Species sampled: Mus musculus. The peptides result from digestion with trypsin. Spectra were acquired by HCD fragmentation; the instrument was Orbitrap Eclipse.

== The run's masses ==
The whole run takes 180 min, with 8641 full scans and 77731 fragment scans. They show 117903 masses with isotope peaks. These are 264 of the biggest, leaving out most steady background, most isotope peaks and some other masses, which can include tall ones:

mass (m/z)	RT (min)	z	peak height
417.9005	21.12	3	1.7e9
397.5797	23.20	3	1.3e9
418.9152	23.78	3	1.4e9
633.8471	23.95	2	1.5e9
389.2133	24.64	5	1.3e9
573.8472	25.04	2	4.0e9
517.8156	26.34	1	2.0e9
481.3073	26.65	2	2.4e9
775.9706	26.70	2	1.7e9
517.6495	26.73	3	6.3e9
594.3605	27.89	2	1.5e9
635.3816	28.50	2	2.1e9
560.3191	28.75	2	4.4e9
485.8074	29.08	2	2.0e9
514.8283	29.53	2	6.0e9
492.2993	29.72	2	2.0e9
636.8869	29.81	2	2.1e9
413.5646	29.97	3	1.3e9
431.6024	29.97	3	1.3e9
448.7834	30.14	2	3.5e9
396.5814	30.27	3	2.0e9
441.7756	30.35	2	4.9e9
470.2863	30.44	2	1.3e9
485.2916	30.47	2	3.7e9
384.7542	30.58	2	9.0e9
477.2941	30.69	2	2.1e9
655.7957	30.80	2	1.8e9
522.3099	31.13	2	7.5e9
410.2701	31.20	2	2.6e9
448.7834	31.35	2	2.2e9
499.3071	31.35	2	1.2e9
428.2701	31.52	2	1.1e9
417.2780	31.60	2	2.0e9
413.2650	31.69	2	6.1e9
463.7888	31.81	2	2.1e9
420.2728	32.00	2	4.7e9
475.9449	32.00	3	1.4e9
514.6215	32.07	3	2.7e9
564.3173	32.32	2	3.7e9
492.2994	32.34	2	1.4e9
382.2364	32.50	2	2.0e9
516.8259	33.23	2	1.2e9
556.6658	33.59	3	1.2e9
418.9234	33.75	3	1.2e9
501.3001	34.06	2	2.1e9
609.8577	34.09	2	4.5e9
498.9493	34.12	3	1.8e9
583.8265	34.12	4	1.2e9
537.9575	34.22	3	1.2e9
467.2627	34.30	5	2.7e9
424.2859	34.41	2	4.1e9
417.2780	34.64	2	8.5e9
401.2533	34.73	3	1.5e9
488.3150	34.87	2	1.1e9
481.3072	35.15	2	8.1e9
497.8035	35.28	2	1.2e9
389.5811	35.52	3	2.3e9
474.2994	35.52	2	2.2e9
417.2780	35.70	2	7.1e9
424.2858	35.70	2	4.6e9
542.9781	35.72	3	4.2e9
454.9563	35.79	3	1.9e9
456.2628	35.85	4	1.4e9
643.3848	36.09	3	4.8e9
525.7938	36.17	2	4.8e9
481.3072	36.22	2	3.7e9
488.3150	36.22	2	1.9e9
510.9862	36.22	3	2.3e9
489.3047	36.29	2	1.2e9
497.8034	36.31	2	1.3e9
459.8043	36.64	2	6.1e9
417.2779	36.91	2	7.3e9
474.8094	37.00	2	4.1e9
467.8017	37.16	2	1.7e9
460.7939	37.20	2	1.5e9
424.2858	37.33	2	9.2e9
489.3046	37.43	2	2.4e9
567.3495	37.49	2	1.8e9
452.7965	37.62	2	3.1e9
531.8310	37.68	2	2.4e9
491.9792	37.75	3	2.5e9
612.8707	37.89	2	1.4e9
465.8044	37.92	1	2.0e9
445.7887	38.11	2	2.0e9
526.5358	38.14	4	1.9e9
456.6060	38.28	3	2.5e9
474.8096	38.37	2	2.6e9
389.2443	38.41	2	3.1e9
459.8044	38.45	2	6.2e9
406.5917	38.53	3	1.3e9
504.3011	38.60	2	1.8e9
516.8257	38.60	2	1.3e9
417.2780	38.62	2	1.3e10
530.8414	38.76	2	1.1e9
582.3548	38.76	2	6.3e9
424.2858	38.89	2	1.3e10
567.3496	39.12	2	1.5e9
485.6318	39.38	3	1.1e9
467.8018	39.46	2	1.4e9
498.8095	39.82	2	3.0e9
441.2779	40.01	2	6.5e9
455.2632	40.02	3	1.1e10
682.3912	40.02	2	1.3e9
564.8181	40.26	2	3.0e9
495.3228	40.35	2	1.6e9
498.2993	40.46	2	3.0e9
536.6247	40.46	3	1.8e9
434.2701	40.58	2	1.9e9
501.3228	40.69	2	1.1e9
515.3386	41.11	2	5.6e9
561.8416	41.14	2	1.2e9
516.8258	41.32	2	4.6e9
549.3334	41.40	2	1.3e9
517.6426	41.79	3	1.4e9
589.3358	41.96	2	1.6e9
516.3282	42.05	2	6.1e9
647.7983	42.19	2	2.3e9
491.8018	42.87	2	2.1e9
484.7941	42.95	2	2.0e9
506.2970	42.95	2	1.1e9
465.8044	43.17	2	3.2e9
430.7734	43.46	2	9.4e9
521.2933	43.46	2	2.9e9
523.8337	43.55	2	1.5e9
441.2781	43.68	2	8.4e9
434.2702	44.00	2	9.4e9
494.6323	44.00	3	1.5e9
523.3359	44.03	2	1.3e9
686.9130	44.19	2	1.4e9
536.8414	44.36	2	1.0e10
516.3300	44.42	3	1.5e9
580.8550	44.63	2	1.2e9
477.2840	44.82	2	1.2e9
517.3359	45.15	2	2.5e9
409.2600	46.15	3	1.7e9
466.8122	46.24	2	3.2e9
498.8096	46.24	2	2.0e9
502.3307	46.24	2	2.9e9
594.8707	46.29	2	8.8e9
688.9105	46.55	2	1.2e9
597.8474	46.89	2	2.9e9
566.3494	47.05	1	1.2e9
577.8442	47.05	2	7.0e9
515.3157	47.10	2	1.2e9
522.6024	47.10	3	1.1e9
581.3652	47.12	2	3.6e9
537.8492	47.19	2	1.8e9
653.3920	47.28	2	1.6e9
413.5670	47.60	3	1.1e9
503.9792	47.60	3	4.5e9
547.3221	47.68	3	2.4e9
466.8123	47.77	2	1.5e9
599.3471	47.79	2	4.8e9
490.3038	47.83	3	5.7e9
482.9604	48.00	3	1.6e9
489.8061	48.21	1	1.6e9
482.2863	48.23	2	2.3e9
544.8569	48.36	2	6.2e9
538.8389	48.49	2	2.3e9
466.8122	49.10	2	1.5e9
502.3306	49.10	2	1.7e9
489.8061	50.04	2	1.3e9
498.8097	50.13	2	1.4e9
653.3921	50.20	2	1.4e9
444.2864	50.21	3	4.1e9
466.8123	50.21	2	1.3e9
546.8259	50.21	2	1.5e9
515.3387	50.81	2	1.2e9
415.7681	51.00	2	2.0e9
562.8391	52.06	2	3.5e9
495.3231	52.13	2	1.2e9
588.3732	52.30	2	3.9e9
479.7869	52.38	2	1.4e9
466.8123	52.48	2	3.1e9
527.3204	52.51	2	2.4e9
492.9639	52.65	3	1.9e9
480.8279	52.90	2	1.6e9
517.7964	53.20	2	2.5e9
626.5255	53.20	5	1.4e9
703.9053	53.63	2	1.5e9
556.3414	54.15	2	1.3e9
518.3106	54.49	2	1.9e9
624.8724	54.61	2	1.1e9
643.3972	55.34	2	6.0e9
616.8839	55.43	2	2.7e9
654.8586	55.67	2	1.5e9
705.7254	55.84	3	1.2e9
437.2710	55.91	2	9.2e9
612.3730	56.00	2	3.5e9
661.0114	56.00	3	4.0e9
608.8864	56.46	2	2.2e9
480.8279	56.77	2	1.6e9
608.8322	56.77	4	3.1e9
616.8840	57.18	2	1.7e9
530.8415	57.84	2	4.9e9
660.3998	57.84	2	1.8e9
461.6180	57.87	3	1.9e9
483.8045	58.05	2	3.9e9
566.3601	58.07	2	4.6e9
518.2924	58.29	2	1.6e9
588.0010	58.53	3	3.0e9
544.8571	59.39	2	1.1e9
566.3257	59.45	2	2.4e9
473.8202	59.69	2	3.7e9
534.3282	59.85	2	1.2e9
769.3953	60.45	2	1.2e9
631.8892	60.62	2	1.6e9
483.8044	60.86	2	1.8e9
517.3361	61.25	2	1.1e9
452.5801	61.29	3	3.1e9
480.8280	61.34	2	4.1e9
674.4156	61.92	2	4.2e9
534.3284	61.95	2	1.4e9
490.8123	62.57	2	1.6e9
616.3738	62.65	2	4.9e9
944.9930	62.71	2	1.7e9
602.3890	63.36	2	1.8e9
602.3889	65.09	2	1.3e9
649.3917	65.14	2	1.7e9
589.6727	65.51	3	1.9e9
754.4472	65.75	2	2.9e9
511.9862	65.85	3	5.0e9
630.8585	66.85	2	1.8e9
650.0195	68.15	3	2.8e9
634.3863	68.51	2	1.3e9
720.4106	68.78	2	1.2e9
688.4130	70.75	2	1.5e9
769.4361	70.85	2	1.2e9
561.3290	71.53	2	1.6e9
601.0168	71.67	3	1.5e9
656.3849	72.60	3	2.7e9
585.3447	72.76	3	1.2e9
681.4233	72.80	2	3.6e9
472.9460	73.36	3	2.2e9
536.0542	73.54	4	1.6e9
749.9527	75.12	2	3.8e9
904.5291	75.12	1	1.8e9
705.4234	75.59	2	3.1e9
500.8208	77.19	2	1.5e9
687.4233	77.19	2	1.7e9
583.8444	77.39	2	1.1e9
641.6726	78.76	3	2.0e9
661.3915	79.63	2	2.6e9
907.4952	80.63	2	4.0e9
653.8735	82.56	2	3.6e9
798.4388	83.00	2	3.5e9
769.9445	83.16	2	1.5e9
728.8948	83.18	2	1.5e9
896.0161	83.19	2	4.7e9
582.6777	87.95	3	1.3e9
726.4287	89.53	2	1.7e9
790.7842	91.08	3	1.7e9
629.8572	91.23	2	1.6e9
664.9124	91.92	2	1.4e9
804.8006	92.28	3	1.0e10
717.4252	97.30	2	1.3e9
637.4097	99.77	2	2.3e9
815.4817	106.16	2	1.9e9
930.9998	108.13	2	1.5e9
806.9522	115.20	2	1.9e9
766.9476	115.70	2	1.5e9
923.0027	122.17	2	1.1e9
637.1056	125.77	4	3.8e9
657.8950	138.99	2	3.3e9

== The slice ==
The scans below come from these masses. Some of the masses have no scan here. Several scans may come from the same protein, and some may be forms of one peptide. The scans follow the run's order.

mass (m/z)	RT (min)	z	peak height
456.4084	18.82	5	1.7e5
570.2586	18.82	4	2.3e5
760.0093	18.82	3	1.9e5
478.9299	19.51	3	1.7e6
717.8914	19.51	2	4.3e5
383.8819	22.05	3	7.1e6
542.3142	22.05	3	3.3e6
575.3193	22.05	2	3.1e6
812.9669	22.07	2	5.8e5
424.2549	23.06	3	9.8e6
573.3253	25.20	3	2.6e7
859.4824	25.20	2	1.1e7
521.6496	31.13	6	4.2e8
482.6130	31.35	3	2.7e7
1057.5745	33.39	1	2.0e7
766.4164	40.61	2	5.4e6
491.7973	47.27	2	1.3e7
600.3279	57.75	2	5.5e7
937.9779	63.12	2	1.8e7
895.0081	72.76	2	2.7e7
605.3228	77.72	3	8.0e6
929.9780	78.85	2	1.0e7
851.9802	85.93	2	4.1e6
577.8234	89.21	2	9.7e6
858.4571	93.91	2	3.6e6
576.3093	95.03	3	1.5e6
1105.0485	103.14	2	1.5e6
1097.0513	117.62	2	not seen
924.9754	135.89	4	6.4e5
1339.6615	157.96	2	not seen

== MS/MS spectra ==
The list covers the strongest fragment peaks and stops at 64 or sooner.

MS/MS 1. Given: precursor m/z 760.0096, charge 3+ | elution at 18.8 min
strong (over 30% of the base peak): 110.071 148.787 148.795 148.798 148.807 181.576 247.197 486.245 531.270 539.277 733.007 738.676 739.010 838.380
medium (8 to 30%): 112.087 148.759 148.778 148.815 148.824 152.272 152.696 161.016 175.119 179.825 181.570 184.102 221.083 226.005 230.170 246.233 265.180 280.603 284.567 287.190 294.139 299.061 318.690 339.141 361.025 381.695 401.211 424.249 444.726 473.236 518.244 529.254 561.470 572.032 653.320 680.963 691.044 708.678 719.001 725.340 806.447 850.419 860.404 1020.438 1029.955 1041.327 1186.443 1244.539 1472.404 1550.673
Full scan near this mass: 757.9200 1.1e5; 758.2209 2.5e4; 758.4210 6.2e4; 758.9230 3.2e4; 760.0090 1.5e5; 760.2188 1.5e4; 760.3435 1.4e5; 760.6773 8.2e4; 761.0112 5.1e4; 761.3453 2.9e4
Top hit: (tmt)-GHDGGHSHGGDM(ox)SNRPVC(cam)R
Est. probability: 0.99
Source protein: Serine/threonine-protein phosphatase 1 regulatory subunit 10 (Ppp1r10, Q80W00)
Interpreted peaks: 110.071 H immonium | 112.087 R-NH3 immonium | 175.119 y1 | 230.170 tag ion | 287.190 b1 | 339.141 internal GGHS | 401.211 y6 2+ | 424.249 b2 | 444.726 y7 2+ | 486.245 y8-CH4SO 2+ | 518.244 y8 2+ | 531.270 y4 | 539.277 b3 | 653.320 b5 | 738.676 precursor-CH4SO 3+ | 739.010 precursor-CH4SO 3+ isotope

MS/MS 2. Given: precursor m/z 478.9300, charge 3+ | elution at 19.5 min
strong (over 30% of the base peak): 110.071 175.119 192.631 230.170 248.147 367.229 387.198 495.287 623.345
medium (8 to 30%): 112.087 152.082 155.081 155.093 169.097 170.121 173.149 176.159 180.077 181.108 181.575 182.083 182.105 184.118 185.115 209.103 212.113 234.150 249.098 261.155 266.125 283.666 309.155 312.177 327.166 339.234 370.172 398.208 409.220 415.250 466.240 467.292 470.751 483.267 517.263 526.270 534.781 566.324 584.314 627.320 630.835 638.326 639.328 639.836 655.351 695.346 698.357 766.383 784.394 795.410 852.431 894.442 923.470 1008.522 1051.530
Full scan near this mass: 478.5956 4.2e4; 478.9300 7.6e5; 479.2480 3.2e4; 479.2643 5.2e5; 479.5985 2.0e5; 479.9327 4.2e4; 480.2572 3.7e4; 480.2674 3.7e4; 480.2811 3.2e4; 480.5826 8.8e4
Top hit: (tmt)-HQAGPATRPDR
Est. probability: 0.99
Source protein: Protein shisa-7 (Shisa7, Q8C3Q5)
Interpreted peaks: 110.071 H immonium | 112.087 R-NH3 immonium | 155.081 internal GP | 169.097 internal PA | 175.119 y1 | 184.118 b1 2+ | 230.170 tag ion | 248.147 b2 2+ | 283.666 b3 2+ | 312.177 b4 2+ | 327.166 internal GPAT | 339.234 a1 | 367.229 b1 | 370.172 y3-NH3 | 387.198 y3 | 398.208 y7-NH3 2+ | 467.292 a2 | 470.751 y9 2+ | 495.287 b2 | 526.270 y4-NH3 | 534.781 y10 2+ | 566.324 b3 | 623.345 b4 | 627.320 y5-NH3 | 630.835 b10 2+ | 638.326 internal PATRPD | 698.357 y6-NH3 | 795.410 y7-NH3 | 852.431 y8-NH3 | 923.470 y9-NH3 | 1051.530 y10-NH3

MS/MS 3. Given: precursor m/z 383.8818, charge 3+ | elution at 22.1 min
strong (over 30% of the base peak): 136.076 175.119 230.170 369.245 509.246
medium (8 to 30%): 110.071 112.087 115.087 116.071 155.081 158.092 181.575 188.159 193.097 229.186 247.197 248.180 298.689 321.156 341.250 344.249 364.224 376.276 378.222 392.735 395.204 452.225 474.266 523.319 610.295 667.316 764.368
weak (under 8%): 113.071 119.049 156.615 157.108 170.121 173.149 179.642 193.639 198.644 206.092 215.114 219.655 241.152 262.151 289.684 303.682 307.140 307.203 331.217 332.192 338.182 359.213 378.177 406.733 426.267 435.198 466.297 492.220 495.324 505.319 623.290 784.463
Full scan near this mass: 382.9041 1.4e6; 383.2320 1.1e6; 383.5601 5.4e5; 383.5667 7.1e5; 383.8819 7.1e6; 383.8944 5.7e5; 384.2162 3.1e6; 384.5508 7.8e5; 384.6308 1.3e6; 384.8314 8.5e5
Top hit: (tmt)-RPGTGGGYR
Est. probability: 0.99
Source protein: Protein shisa-7 (Shisa7, Q8C3Q5)
Interpreted peaks: 112.087 R-NH3 immonium | 136.076 Y immonium | 157.108 y1-H2O | 158.092 y1-NH3 | 175.119 y1 | 193.639 b1 2+ | 230.170 tag ion | 321.156 y2-NH3 | 338.182 y2 | 378.177 y3-NH3 | 378.222 b6 2+ | 395.204 y3 | 406.733 b7 2+ | 435.198 y4-NH3 | 452.225 y4 | 466.297 b2-NH3 | 492.220 y5-NH3 | 509.246 y5 | 523.319 b3-NH3 | 610.295 y6 | 667.316 y7 | 764.368 y8

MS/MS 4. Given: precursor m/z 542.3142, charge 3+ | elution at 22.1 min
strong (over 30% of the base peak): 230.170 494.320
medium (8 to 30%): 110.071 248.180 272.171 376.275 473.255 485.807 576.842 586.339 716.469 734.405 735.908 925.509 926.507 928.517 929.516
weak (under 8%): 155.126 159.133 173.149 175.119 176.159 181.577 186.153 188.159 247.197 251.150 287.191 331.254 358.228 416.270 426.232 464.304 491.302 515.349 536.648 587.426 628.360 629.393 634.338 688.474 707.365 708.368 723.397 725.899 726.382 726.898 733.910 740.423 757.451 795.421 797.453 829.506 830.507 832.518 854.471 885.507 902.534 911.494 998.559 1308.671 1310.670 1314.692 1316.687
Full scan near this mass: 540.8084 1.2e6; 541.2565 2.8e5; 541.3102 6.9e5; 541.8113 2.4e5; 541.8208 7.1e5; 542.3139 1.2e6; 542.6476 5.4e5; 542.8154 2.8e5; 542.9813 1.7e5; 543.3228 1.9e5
Top hit: (tmt)-QDLHQQNRK(tmt)
Est. probability: 0.99
Source protein: Epithelial membrane protein 2 (Emp2, O88662)
Interpreted peaks: 110.071 H immonium | 230.170 tag ion | 358.228 b1 | 376.275 y1 | 426.232 b5 2+ | 473.255 b2 | 515.349 y2-NH3 | 576.842 y7 2+ | 586.339 b3 | 629.393 y3-NH3 | 723.397 b4 | 757.451 y4-NH3 | 885.507 y5-NH3 | 902.534 y5

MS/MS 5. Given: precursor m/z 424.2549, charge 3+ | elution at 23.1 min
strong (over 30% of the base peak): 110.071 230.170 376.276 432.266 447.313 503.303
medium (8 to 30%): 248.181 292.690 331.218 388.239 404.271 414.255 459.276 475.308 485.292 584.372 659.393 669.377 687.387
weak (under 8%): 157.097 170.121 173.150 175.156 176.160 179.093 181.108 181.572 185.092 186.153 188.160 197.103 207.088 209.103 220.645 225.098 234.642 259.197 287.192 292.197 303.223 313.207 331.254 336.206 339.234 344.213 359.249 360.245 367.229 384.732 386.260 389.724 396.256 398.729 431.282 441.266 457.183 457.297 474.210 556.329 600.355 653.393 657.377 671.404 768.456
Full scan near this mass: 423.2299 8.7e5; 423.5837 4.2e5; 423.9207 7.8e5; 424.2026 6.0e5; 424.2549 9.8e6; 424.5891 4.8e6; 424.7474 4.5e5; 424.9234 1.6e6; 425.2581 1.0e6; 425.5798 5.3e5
Top hit: (tmt)-TTAPSHAK(tmt)
Est. probability: 0.99
Source protein: Serine/threonine-protein phosphatase 1 regulatory subunit 10 (Ppp1r10, Q80W00)
Interpreted peaks: 110.071 H immonium | 157.097 internal PS-CO | 181.108 internal HA-CO | 185.092 internal PS | 197.103 internal SH-CO | 207.088 internal SH-H2O | 209.103 internal HA | 225.098 internal SH | 230.170 tag ion | 292.690 y3 2+ | 303.223 a1 | 331.218 b1 | 336.206 y4 2+ | 359.249 y1-NH3 | 376.276 y1 | 384.732 y5 2+ | 404.271 a2 | 414.255 b2-H2O | 432.266 b2 | 447.313 y2 | 475.308 a3 | 485.292 b3-H2O | 503.303 b3 | 584.372 y3 | 600.355 b4 | 653.393 y4-H2O | 659.393 a5 | 669.377 b5-H2O | 671.404 y4 | 687.387 b5 | 768.456 y5

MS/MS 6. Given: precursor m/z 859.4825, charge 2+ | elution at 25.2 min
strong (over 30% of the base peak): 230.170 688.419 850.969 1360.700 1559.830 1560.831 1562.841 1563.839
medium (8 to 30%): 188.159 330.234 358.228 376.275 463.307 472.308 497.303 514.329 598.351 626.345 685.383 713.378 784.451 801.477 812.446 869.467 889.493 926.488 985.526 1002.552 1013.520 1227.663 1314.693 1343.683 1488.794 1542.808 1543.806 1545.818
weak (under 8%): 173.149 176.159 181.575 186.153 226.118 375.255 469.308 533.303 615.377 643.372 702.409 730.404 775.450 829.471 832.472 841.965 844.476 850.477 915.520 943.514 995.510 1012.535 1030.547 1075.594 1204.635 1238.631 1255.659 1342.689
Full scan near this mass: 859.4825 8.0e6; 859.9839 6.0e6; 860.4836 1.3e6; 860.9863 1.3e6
Top hit: (tmt)-QRESVGGSPQSK(tmt)
Est. probability: 0.99
Source protein: Dematin (Dmtn, Q9WV69)
Interpreted peaks: 230.170 tag ion | 330.234 a1 | 358.228 b1 | 376.275 y1 | 463.307 y2 | 497.303 b2-NH3 | 514.329 b2 | 615.377 a3 | 626.345 b3-NH3 | 643.372 b3 | 688.419 y4 | 702.409 a4 | 713.378 b4-NH3 | 730.404 b4 | 775.450 y5 | 801.477 a5 | 812.446 b5-NH3 | 829.471 b5 | 832.472 y6 | 850.477 precursor-H2O 2+ | 850.969 precursor-NH3 2+ | 869.467 b6-NH3 | 889.493 y7 | 915.520 a7 | 926.488 b7-NH3 | 943.514 b7 | 1002.552 a8 | 1012.535 b8-H2O | 1013.520 b8-NH3 | 1030.547 b8 | 1075.594 y9 | 1204.635 y10 | 1227.663 a10 | 1238.631 b10-NH3 | 1255.659 b10 | 1314.693 a11 | 1342.689 b11 | 1343.683 b11 isotope

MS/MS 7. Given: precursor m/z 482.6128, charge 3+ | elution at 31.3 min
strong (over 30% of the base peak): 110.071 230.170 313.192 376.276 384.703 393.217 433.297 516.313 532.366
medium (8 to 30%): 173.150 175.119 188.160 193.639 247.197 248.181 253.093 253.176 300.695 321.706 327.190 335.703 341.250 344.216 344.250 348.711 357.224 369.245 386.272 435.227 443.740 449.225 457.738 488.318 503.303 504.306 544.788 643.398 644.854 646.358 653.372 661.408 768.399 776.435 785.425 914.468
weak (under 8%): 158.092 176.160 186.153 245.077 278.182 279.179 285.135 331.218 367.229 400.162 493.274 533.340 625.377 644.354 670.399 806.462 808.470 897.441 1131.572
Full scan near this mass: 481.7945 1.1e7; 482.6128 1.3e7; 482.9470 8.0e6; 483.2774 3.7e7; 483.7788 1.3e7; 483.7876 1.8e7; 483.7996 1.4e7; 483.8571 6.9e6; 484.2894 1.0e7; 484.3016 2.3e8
Top hit: (tmt)-RFHDEVGK(tmt)
Est. probability: 0.99
Source protein: ADP-ribosylation factor-binding protein GGA1 (Gga1, Q8R0H9)
Interpreted peaks: 110.071 H immonium | 193.639 b1 2+ | 230.170 tag ion | 245.077 internal DE | 253.093 internal HD | 285.135 internal FH | 327.190 b3-NH3 2+ | 335.703 b3 2+ | 376.276 y1 | 384.703 b4-NH3 2+ | 386.272 b1 | 393.217 b4 2+ | 400.162 internal FHD | 433.297 y2 | 449.225 b5-NH3 2+ | 457.738 b5 2+ | 516.313 b2-NH3 | 532.366 y3 | 533.340 b2 | 643.398 y4-H2O | 653.372 b3-NH3 | 661.408 y4 | 670.399 b3 | 768.399 b4-NH3 | 776.435 y5 | 785.425 b4 | 897.441 b5-NH3 | 914.468 b5

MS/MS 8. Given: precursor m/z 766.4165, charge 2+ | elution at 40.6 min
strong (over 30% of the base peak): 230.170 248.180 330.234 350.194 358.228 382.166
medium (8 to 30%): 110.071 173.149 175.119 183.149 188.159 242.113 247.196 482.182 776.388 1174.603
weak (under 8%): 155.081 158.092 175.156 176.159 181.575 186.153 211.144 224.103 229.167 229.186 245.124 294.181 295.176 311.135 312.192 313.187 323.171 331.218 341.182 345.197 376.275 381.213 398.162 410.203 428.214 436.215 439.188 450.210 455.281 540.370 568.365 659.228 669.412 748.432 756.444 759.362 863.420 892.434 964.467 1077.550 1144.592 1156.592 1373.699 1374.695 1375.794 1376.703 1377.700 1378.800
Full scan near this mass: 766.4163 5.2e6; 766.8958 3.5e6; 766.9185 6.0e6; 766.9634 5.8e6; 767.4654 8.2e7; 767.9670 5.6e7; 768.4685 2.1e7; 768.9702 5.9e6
Top hit: (tmt)-QPLTSPGSVSSSR
Est. probability: 0.99
Source protein: Dematin (Dmtn, Q9WV69)
Interpreted peaks: 158.092 y1-NH3 | 175.119 y1 | 224.103 internal SPG-H2O | 230.170 tag ion | 242.113 internal SPG | 245.124 y2-NH3 | 294.181 internal PLT-H2O | 312.192 internal PLT | 330.234 a1 | 341.182 internal PGSV | 358.228 b1 | 428.214 internal PGSVS | 436.215 y4 | 455.281 b2 | 540.370 a3 | 568.365 b3 | 669.412 b4 | 756.444 b5 | 759.362 y8-NH3 | 776.388 y8 | 863.420 y9 | 964.467 y10 | 1077.550 y11 | 1156.592 y12-H2O | 1174.603 y12

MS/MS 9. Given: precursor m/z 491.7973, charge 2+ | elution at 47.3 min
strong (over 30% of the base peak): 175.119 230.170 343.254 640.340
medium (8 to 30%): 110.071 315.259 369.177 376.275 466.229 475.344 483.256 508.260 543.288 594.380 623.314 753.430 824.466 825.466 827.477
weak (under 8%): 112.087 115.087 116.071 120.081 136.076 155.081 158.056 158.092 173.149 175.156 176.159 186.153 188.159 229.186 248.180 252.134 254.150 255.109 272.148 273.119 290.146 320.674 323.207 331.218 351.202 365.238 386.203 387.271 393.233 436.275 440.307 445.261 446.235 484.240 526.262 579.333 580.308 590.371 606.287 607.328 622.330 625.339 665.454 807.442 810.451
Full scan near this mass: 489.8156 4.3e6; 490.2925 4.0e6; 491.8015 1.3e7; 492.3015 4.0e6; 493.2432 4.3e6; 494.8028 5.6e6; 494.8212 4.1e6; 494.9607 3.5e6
Top hit: (tmt)-LPPGVDR
Est. probability: 0.99
Source protein: Dematin (Dmtn, Q9WV69)
Interpreted peaks: 112.087 R-NH3 immonium | 158.092 y1-NH3 | 175.119 y1 | 230.170 tag ion | 252.134 internal PPG | 254.150 internal PGV | 272.148 y5 2+ | 273.119 y2-NH3 | 290.146 y2 | 315.259 a1 | 320.674 y6 2+ | 343.254 b1 | 351.202 internal PPGV | 369.177 internal PGVD | 440.307 b2 | 446.235 y4 | 466.229 internal PPGVD | 526.262 y5-NH3 | 543.288 y5 | 594.380 b4 | 622.330 y6-H2O | 623.314 y6-NH3 | 640.340 y6

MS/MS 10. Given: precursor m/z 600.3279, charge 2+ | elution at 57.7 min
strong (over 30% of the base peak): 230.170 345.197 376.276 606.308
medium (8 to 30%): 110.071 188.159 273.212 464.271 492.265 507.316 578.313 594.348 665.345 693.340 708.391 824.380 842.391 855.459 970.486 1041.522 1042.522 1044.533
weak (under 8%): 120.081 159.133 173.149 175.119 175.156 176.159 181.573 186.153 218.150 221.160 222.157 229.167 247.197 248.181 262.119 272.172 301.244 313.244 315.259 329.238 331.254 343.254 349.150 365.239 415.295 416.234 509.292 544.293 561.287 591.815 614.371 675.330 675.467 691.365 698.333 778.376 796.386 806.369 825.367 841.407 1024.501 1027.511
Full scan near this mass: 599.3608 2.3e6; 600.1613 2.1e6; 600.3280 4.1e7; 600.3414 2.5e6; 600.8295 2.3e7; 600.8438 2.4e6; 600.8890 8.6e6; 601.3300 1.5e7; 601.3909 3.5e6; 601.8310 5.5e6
Top hit: none found

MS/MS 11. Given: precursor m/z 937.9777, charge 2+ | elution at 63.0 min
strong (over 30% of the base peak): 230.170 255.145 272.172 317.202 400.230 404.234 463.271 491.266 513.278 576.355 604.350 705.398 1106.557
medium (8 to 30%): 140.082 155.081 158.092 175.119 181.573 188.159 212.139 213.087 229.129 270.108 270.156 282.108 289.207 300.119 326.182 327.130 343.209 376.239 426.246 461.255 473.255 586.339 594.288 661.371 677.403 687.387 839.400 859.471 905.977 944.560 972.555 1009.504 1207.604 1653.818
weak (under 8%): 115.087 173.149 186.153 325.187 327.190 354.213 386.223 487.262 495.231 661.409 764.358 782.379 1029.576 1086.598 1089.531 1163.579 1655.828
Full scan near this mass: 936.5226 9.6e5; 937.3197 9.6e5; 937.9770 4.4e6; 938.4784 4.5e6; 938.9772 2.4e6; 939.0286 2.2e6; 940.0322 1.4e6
Top hit: (tmt)-SSSLTPGLGGPDSM(ox)APR
Est. probability: 0.99
Source protein: Protein shisa-7 (Shisa7, Q8C3Q5)
Interpreted peaks: 155.081 internal PG | 158.092 y1-NH3 | 175.119 y1 | 213.087 internal PD | 230.170 tag ion | 255.145 y2-NH3 | 270.108 internal GPD | 272.172 y2 | 282.108 internal PDS-H2O | 289.207 a1 | 300.119 internal PDS | 317.202 b1 | 325.187 internal PGLG | 326.182 y3-NH3 | 327.130 internal GGPD | 343.209 y3 | 376.239 a2 | 386.223 b2-H2O | 404.234 b2 | 426.246 y4-CH4SO | 463.271 a3 | 473.255 b3-H2O | 491.266 b3 | 513.278 y5-CH4SO | 576.355 a4 | 586.339 b4-H2O | 604.350 b4 | 677.403 a5 | 687.387 b5-H2O | 705.398 b5 | 782.379 y8-CH4SO | 839.400 y9-CH4SO | 859.471 b7 | 905.977 precursor-CH4SO 2+ | 944.560 a8 | 972.555 b8 | 1009.504 y11-CH4SO | 1029.576 b9 | 1086.598 b10 | 1106.557 y12-CH4SO | 1207.604 y13-CH4SO

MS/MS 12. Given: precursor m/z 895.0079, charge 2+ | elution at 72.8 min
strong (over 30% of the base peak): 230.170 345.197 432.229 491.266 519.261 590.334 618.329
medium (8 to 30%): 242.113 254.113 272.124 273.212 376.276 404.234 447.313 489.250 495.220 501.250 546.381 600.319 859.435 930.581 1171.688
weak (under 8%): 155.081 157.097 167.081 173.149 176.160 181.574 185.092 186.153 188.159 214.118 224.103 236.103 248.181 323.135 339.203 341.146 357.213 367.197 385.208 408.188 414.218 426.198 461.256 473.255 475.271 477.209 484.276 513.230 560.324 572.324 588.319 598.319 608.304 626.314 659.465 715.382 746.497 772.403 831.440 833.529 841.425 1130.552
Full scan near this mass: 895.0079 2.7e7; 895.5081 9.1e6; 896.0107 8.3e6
Top hit: (tmt)-DSSVPGSPSSIVAK(tmt)
Est. probability: 0.99
Source protein: Dematin (Dmtn, Q9WV69)
Interpreted peaks: 155.081 internal PG | 157.097 internal SP-CO | 167.081 internal SP-H2O | 185.092 internal SP | 224.103 internal PGS-H2O | 230.170 tag ion | 242.113 internal PGS | 254.113 internal SPS-H2O | 272.124 internal SPS | 345.197 b1 | 376.276 y1 | 385.208 internal PSSI | 404.234 a2 | 414.218 b2-H2O | 426.198 internal PGSPS | 432.229 b2 | 447.313 y2 | 484.276 internal PSSIV | 491.266 a3 | 501.250 b3-H2O | 513.230 internal PGSPSS | 519.261 b3 | 546.381 y3 | 590.334 a4 | 600.319 b4-H2O | 618.329 b4 | 659.465 y4 | 715.382 b5 | 746.497 y5 | 772.403 b6 | 831.440 a7 | 833.529 y6 | 841.425 b7-H2O | 859.435 b7 | 930.581 y7 | 1130.552 b10 | 1171.688 y10

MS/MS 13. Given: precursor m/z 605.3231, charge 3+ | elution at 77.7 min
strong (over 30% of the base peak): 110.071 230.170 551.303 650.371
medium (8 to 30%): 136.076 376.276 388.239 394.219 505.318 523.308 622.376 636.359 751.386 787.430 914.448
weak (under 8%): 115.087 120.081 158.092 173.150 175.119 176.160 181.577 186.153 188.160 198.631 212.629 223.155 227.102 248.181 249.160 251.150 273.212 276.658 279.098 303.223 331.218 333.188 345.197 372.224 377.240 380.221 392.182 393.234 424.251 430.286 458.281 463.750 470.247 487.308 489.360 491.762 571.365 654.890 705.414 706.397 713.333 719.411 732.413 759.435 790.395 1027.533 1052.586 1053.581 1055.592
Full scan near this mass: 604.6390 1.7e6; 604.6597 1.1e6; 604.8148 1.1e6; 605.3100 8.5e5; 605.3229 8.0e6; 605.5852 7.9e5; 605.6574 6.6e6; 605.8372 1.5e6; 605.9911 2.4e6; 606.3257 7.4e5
Top hit: (tmt)-TGYVHIYDMEK(tmt)
Est. probability: 0.99
Source protein: Kelch-like protein 22 (Klhl22, Q99JN2)
Interpreted peaks: 110.071 H immonium | 136.076 Y immonium | 223.155 internal HI-CO | 230.170 tag ion | 251.150 internal HI | 279.098 internal YD | 303.223 a1 | 331.218 b1 | 376.276 y1 | 388.239 b2 | 392.182 internal IYD | 394.219 b5 2+ | 487.308 y2-H2O | 505.318 y2 | 523.308 a3 | 551.303 b3 | 622.376 a4 | 636.359 y3 | 650.371 b4 | 751.386 y4 | 759.435 a5 | 787.430 b5 | 914.448 y5 | 1027.533 y6

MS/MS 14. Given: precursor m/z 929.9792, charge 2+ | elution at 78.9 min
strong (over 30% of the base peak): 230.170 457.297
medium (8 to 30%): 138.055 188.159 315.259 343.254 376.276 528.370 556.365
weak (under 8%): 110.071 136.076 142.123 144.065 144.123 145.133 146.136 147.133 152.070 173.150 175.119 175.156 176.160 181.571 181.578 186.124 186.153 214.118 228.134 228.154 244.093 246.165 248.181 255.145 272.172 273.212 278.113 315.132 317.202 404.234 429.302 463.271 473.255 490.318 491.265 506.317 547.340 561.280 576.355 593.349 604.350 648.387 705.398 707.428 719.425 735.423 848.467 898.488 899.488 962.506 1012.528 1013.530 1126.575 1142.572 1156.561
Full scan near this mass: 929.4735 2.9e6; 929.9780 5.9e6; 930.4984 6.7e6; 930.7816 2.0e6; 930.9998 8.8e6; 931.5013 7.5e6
Against scan 11, this peptide measures about 16.00 Da lighter. Shared peaks include scan 11's b1, b2, b3, b4, b5, y1 and y2.
Top hit: (tmt)-SSSLTPGLGGPDSMAPR
Est. probability: 0.90
Source protein: Protein shisa-7 (Shisa7, Q8C3Q5)
Interpreted peaks: 175.119 y1 | 230.170 tag ion | 255.145 y2-NH3 | 272.172 y2 | 317.202 b1 | 404.234 b2 | 463.271 a3 | 473.255 b3-H2O | 491.265 b3 | 561.280 y5 | 576.355 a4 | 604.350 b4 | 705.398 b5

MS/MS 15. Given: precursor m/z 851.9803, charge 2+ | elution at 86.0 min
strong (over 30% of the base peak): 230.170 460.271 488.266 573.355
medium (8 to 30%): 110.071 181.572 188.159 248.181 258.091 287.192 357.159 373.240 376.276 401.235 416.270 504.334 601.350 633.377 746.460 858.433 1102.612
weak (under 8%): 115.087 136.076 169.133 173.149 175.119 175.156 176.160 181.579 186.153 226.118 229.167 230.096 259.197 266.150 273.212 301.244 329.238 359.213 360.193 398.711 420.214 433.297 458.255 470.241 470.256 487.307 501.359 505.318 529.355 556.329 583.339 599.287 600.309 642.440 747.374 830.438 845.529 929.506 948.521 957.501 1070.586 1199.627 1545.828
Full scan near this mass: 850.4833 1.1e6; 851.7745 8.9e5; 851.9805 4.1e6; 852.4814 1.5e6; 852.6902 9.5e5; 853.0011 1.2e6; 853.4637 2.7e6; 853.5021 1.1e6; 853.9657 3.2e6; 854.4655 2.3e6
Top hit: (tmt)-GNSLPC(cam)VLEQK(tmt)
Est. probability: 0.99
Source protein: Dematin (Dmtn, Q9WV69)
Interpreted peaks: 230.096 internal PC(cam)-CO | 230.170 tag ion | 258.091 internal PC(cam) | 259.197 a1 | 287.192 b1 | 357.159 internal PC(cam)V | 373.240 a2 | 376.276 y1 | 401.235 b2 | 460.271 a3 | 470.241 internal LPC(cam)V | 470.256 b3-H2O | 487.307 y2-NH3 | 488.266 b3 | 504.334 y2 | 573.355 a4 | 583.339 b4-H2O | 599.287 internal PC(cam)VLE | 601.350 b4 | 633.377 y3 | 746.460 y4 | 830.438 a6 | 845.529 y5 | 858.433 b6 | 929.506 a7 | 957.501 b7 | 1070.586 b8 | 1102.612 y7 | 1199.627 b9

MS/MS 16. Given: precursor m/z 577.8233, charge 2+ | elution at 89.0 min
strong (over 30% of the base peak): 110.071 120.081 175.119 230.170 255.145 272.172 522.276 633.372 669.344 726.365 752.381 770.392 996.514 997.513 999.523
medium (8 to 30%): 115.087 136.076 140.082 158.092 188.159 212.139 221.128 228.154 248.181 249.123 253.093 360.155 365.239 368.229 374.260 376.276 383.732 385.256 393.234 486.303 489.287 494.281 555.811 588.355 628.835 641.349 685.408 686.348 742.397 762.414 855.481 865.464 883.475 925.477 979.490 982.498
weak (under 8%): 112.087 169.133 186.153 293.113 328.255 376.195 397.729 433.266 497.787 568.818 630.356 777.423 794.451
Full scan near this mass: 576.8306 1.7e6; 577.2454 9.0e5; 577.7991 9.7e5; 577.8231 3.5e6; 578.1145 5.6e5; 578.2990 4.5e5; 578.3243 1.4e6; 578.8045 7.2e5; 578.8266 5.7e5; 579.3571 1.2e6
Top hit: (tmt)-YEFTLPR
Est. probability: 0.99
Source protein: Protein shisa-7 (Shisa7, Q8C3Q5)
Interpreted peaks: 112.087 R-NH3 immonium | 120.081 F immonium | 136.076 Y immonium | 158.092 y1-NH3 | 175.119 y1 | 221.128 internal FT-CO | 230.170 tag ion | 249.123 internal FT | 255.145 y2-NH3 | 272.172 y2 | 365.239 a1 | 368.229 y3-NH3 | 385.256 y3 | 393.234 b1 | 486.303 y4 | 494.281 a2 | 522.276 b2 | 568.818 precursor-H2O 2+ | 633.372 y5 | 641.349 a3 | 669.344 b3 | 742.397 a4 | 752.381 b4-H2O | 762.414 y6 | 770.392 b4 | 855.481 a5 | 865.464 b5-H2O | 883.475 b5

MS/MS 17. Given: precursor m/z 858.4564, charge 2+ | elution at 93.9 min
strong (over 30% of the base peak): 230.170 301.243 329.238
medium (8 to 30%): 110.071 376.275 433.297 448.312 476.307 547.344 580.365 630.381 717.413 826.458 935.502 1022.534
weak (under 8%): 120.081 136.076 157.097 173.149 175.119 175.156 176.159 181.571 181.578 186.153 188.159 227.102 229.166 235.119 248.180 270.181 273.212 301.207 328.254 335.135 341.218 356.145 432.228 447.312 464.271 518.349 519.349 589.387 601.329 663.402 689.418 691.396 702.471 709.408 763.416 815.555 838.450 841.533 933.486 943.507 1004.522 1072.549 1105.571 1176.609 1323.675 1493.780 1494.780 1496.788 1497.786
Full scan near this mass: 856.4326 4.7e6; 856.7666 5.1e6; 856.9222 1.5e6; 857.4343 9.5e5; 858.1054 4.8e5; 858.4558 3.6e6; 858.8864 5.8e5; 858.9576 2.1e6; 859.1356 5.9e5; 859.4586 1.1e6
Top hit: (tmt)-VFAM(ox)SPEEFGK(tmt)
Est. probability: 0.99
Source protein: Dematin (Dmtn, Q9WV69)
Interpreted peaks: 120.081 F immonium | 227.102 internal PE | 230.170 tag ion | 301.243 a1 | 329.238 b1 | 356.145 internal PEE | 376.275 y1 | 433.297 y2 | 448.312 a2 | 476.307 b2 | 519.349 a3 | 547.344 b3 | 580.365 y3 | 630.381 b4-CH4SO | 691.396 y4-H2O | 709.408 y4 | 717.413 b5-CH4SO | 826.458 precursor-CH4SO 2+ | 838.450 y5 | 935.502 y6 | 943.507 b7-CH4SO | 1004.522 y7-H2O | 1022.534 y7 | 1072.549 b8-CH4SO | 1105.571 y8-CH4SO | 1176.609 y9-CH4SO | 1323.675 y10-CH4SO

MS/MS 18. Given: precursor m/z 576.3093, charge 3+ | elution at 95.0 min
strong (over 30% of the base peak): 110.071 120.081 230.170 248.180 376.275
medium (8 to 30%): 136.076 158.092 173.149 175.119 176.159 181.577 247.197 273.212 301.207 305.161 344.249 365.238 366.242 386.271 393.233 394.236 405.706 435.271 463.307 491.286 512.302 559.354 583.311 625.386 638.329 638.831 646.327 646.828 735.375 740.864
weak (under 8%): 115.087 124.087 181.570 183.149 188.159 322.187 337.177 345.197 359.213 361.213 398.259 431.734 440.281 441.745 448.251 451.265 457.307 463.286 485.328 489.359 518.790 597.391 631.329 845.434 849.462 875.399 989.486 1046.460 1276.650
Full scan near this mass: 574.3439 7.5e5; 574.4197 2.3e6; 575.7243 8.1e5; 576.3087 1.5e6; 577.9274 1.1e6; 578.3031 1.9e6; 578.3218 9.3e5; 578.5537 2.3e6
Top hit: no peptide assigned

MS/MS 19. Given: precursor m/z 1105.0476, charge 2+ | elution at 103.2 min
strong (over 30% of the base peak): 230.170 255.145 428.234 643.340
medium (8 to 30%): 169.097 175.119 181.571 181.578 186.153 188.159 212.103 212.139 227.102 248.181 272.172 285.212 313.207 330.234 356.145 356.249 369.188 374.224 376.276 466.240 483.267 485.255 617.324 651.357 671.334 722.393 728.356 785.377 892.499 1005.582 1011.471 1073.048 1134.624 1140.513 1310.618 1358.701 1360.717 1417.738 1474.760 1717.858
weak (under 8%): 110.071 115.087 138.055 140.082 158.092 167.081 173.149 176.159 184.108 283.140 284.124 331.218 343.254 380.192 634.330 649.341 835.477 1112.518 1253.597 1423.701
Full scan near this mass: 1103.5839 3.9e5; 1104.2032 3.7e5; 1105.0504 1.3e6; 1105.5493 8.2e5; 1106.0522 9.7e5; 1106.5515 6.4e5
Top hit: (tmt)-M(ox)DGWGGPEELGLAPAPNPR
Est. probability: 0.99
Source protein: Protein shisa-7 (Shisa7, Q8C3Q5)
Interpreted peaks: 158.092 y1-NH3 | 175.119 y1 | 212.103 internal GGP | 230.170 tag ion | 255.145 y2-NH3 | 272.172 y2 | 283.140 internal APN | 284.124 internal GPE | 356.145 internal PEE | 369.188 y3-NH3 | 380.192 internal PAPN | 428.234 b2-CH4SO | 466.240 y4-NH3 | 483.267 y4 | 485.255 b3-CH4SO | 634.330 y6-NH3 | 651.357 y6 | 671.334 b4-CH4SO | 722.393 y7 | 728.356 b5-CH4SO | 785.377 b6-CH4SO | 835.477 y8 | 892.499 y9 | 1005.582 y10 | 1011.471 b8-CH4SO | 1073.048 precursor-CH4SO 2+ | 1134.624 y11 | 1140.513 b9-CH4SO | 1253.597 b10-CH4SO | 1310.618 b11-CH4SO | 1360.717 y13 | 1417.738 y14 | 1423.701 b12-CH4SO | 1474.760 y15 | 1717.858 y17

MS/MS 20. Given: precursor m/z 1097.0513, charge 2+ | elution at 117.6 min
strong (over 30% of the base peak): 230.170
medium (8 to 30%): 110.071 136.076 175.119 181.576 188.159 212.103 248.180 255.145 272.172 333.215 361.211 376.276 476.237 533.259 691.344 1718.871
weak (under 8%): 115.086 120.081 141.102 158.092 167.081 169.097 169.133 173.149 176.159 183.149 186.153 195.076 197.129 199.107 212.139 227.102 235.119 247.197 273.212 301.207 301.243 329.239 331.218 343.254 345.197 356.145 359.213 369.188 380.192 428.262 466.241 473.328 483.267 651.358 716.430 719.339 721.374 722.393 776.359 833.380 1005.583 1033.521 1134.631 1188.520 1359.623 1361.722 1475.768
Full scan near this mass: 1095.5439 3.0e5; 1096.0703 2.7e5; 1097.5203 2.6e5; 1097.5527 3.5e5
Relative to scan 19, this peptide measures about 15.99 Da lighter. Recurring here: that scan's y1, y2, y4, y6, y7, y10 and y11.
Top hit: (tmt)-MDGWGGPEELGLAPAPNPR
Est. probability: 0.99
Source protein: Protein shisa-7 (Shisa7, Q8C3Q5)
Interpreted peaks: 158.092 y1-NH3 | 175.119 y1 | 212.103 internal GGP | 230.170 tag ion | 255.145 y2-NH3 | 272.172 y2 | 333.215 a1 | 356.145 internal PEE | 361.211 b1 | 369.188 y3-NH3 | 380.192 internal PAPN | 466.241 y4-NH3 | 476.237 b2 | 483.267 y4 | 533.259 b3 | 651.358 y6 | 691.344 a4 | 719.339 b4 | 722.393 y7 | 776.359 b5 | 833.380 b6 | 1005.583 y10 | 1134.631 y11 | 1188.520 b9

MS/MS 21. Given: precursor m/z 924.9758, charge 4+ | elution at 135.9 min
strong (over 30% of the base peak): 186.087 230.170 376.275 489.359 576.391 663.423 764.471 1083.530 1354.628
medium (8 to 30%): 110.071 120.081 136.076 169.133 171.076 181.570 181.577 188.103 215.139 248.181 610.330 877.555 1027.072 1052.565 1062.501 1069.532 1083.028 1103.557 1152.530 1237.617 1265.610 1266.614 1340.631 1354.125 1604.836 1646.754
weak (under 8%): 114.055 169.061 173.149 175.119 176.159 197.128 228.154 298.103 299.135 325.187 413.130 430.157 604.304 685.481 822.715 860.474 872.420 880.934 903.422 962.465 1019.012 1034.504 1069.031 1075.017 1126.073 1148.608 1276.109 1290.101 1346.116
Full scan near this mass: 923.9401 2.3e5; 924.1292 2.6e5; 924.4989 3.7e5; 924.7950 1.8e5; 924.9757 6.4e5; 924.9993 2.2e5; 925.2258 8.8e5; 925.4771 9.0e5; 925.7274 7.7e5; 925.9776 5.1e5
Top hit: (ac)-AGQEDPVQREIHQDWANREYIEIITSSIK(tmt)
Est. probability: 0.90
Source protein: Protein BRICK1 (Brk1, Q91VR8)
Interpreted peaks: 110.071 H immonium | 114.055 b1 | 136.076 Y immonium | 169.133 internal PV-CO | 171.076 b2 | 186.087 internal GQ | 197.128 internal PV | 215.139 internal IT | 230.170 tag ion | 299.135 b3 | 325.187 internal PVQ | 376.275 y1 | 430.157 internal GQED | 489.359 y2 | 576.391 y3 | 610.330 internal PVQRE | 663.423 y4 | 764.471 y5 | 877.555 y6 | 1152.530 b10 | 1237.617 a11 | 1265.610 b11 | 1266.614 b11 isotope | 1354.125 b22 2+

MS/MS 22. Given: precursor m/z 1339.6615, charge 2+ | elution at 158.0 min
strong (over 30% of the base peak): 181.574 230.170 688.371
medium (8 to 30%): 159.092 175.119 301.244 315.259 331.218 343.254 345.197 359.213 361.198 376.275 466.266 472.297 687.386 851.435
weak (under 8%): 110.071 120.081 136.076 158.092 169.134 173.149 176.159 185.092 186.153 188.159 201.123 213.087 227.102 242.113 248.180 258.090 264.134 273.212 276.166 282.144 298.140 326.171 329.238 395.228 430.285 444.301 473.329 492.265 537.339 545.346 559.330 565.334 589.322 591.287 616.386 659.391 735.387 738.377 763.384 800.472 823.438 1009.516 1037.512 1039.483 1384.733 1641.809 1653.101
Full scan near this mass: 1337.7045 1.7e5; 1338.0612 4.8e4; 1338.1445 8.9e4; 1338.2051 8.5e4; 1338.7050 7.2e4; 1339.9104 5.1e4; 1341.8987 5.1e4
Top hit: (tmt)-IETDYWPC(cam)PPSLAVVETEWR at M+1
Est. probability: 0.90
Source protein: Dematin (Dmtn, Q9WV69)
Interpreted peaks: 136.076 Y immonium | 158.092 y1-NH3 | 159.092 W immonium | 175.119 y1 | 230.170 tag ion | 264.134 internal PPS-H2O | 282.144 internal PPS | 315.259 a1 | 343.254 b1 | 361.198 y2 | 395.228 internal PPSL | 444.301 a2 | 466.266 internal PPSLA | 472.297 b2 | 545.346 a3 | 565.334 internal PPSLAV | 591.287 y4 | 688.371 b4 | 763.384 y13-H2O 2+ | 823.438 a5 | 851.435 b5 | 1009.516 a6 | 1037.512 b6

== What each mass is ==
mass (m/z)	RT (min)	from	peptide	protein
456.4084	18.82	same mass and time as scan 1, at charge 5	(tmt)-GHDGGHSHGGDM(ox)SNRPVC(cam)R	Ppp1r10
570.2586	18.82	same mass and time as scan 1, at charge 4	(tmt)-GHDGGHSHGGDM(ox)SNRPVC(cam)R	Ppp1r10
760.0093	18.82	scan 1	(tmt)-GHDGGHSHGGDM(ox)SNRPVC(cam)R	Ppp1r10
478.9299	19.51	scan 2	(tmt)-HQAGPATRPDR	Shisa7
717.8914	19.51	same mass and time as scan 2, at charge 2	(tmt)-HQAGPATRPDR	Shisa7
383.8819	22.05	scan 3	(tmt)-RPGTGGGYR	Shisa7
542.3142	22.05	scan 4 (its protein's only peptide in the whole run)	(tmt)-QDLHQQNRK(tmt)	Emp2 (rests on one peptide)
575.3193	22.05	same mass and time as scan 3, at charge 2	(tmt)-RPGTGGGYR	Shisa7
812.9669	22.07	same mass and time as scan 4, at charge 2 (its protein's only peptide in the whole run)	(tmt)-QDLHQQNRK(tmt)	Emp2 (rests on one peptide)
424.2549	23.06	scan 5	(tmt)-TTAPSHAK(tmt)	Ppp1r10
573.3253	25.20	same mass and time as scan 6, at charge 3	(tmt)-QRESVGGSPQSK(tmt)	Dmtn
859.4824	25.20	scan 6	(tmt)-QRESVGGSPQSK(tmt)	Dmtn
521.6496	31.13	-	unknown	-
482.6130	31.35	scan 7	(tmt)-RFHDEVGK(tmt)	Gga1
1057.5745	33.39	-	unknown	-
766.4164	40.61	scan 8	(tmt)-QPLTSPGSVSSSR	Dmtn
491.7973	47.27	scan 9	(tmt)-LPPGVDR	Dmtn
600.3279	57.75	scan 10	unknown	-
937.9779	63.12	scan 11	(tmt)-SSSLTPGLGGPDSM(ox)APR	Shisa7
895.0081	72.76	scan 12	(tmt)-DSSVPGSPSSIVAK(tmt)	Dmtn
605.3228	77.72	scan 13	(tmt)-TGYVHIYDMEK(tmt)	Klhl22
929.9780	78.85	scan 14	(tmt)-SSSLTPGLGGPDSMAPR	Shisa7
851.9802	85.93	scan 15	(tmt)-GNSLPC(cam)VLEQK(tmt)	Dmtn
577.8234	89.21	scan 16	(tmt)-YEFTLPR	Shisa7
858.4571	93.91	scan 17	(tmt)-VFAM(ox)SPEEFGK(tmt)	Dmtn
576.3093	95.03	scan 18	unknown	-
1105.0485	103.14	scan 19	(tmt)-M(ox)DGWGGPEELGLAPAPNPR	Shisa7
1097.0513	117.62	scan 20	(tmt)-MDGWGGPEELGLAPAPNPR	Shisa7
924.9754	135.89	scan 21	(ac)-AGQEDPVQREIHQDWANREYIEIITSSIK(tmt)	Brk1
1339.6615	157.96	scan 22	(tmt)-IETDYWPC(cam)PPSLAVVETEWR at M+1	Dmtn

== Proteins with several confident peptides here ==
- Scans 1 and 5: 2 peptides of Serine/threonine-protein phosphatase 1 regulatory subunit 10 (Ppp1r10, Q80W00). These scans cover residues 200-207 and 843-861 of its 888 residues.
- Scans 2, 3, 11, 14, 16, 19 and 20: 5 peptides of Protein shisa-7 (Shisa7, Q8C3Q5). These scans cover residues 235-245, 248-264, 374-401 and 419-425 of its 558 residues.
- Scans 6, 8, 9, 12, 15, 17 and 22: 7 peptides of Dematin (Dmtn, Q9WV69). These scans cover residues 7-33, 149-160, 187-206, 331-341, 358-364 and 379-389 of its 405 residues.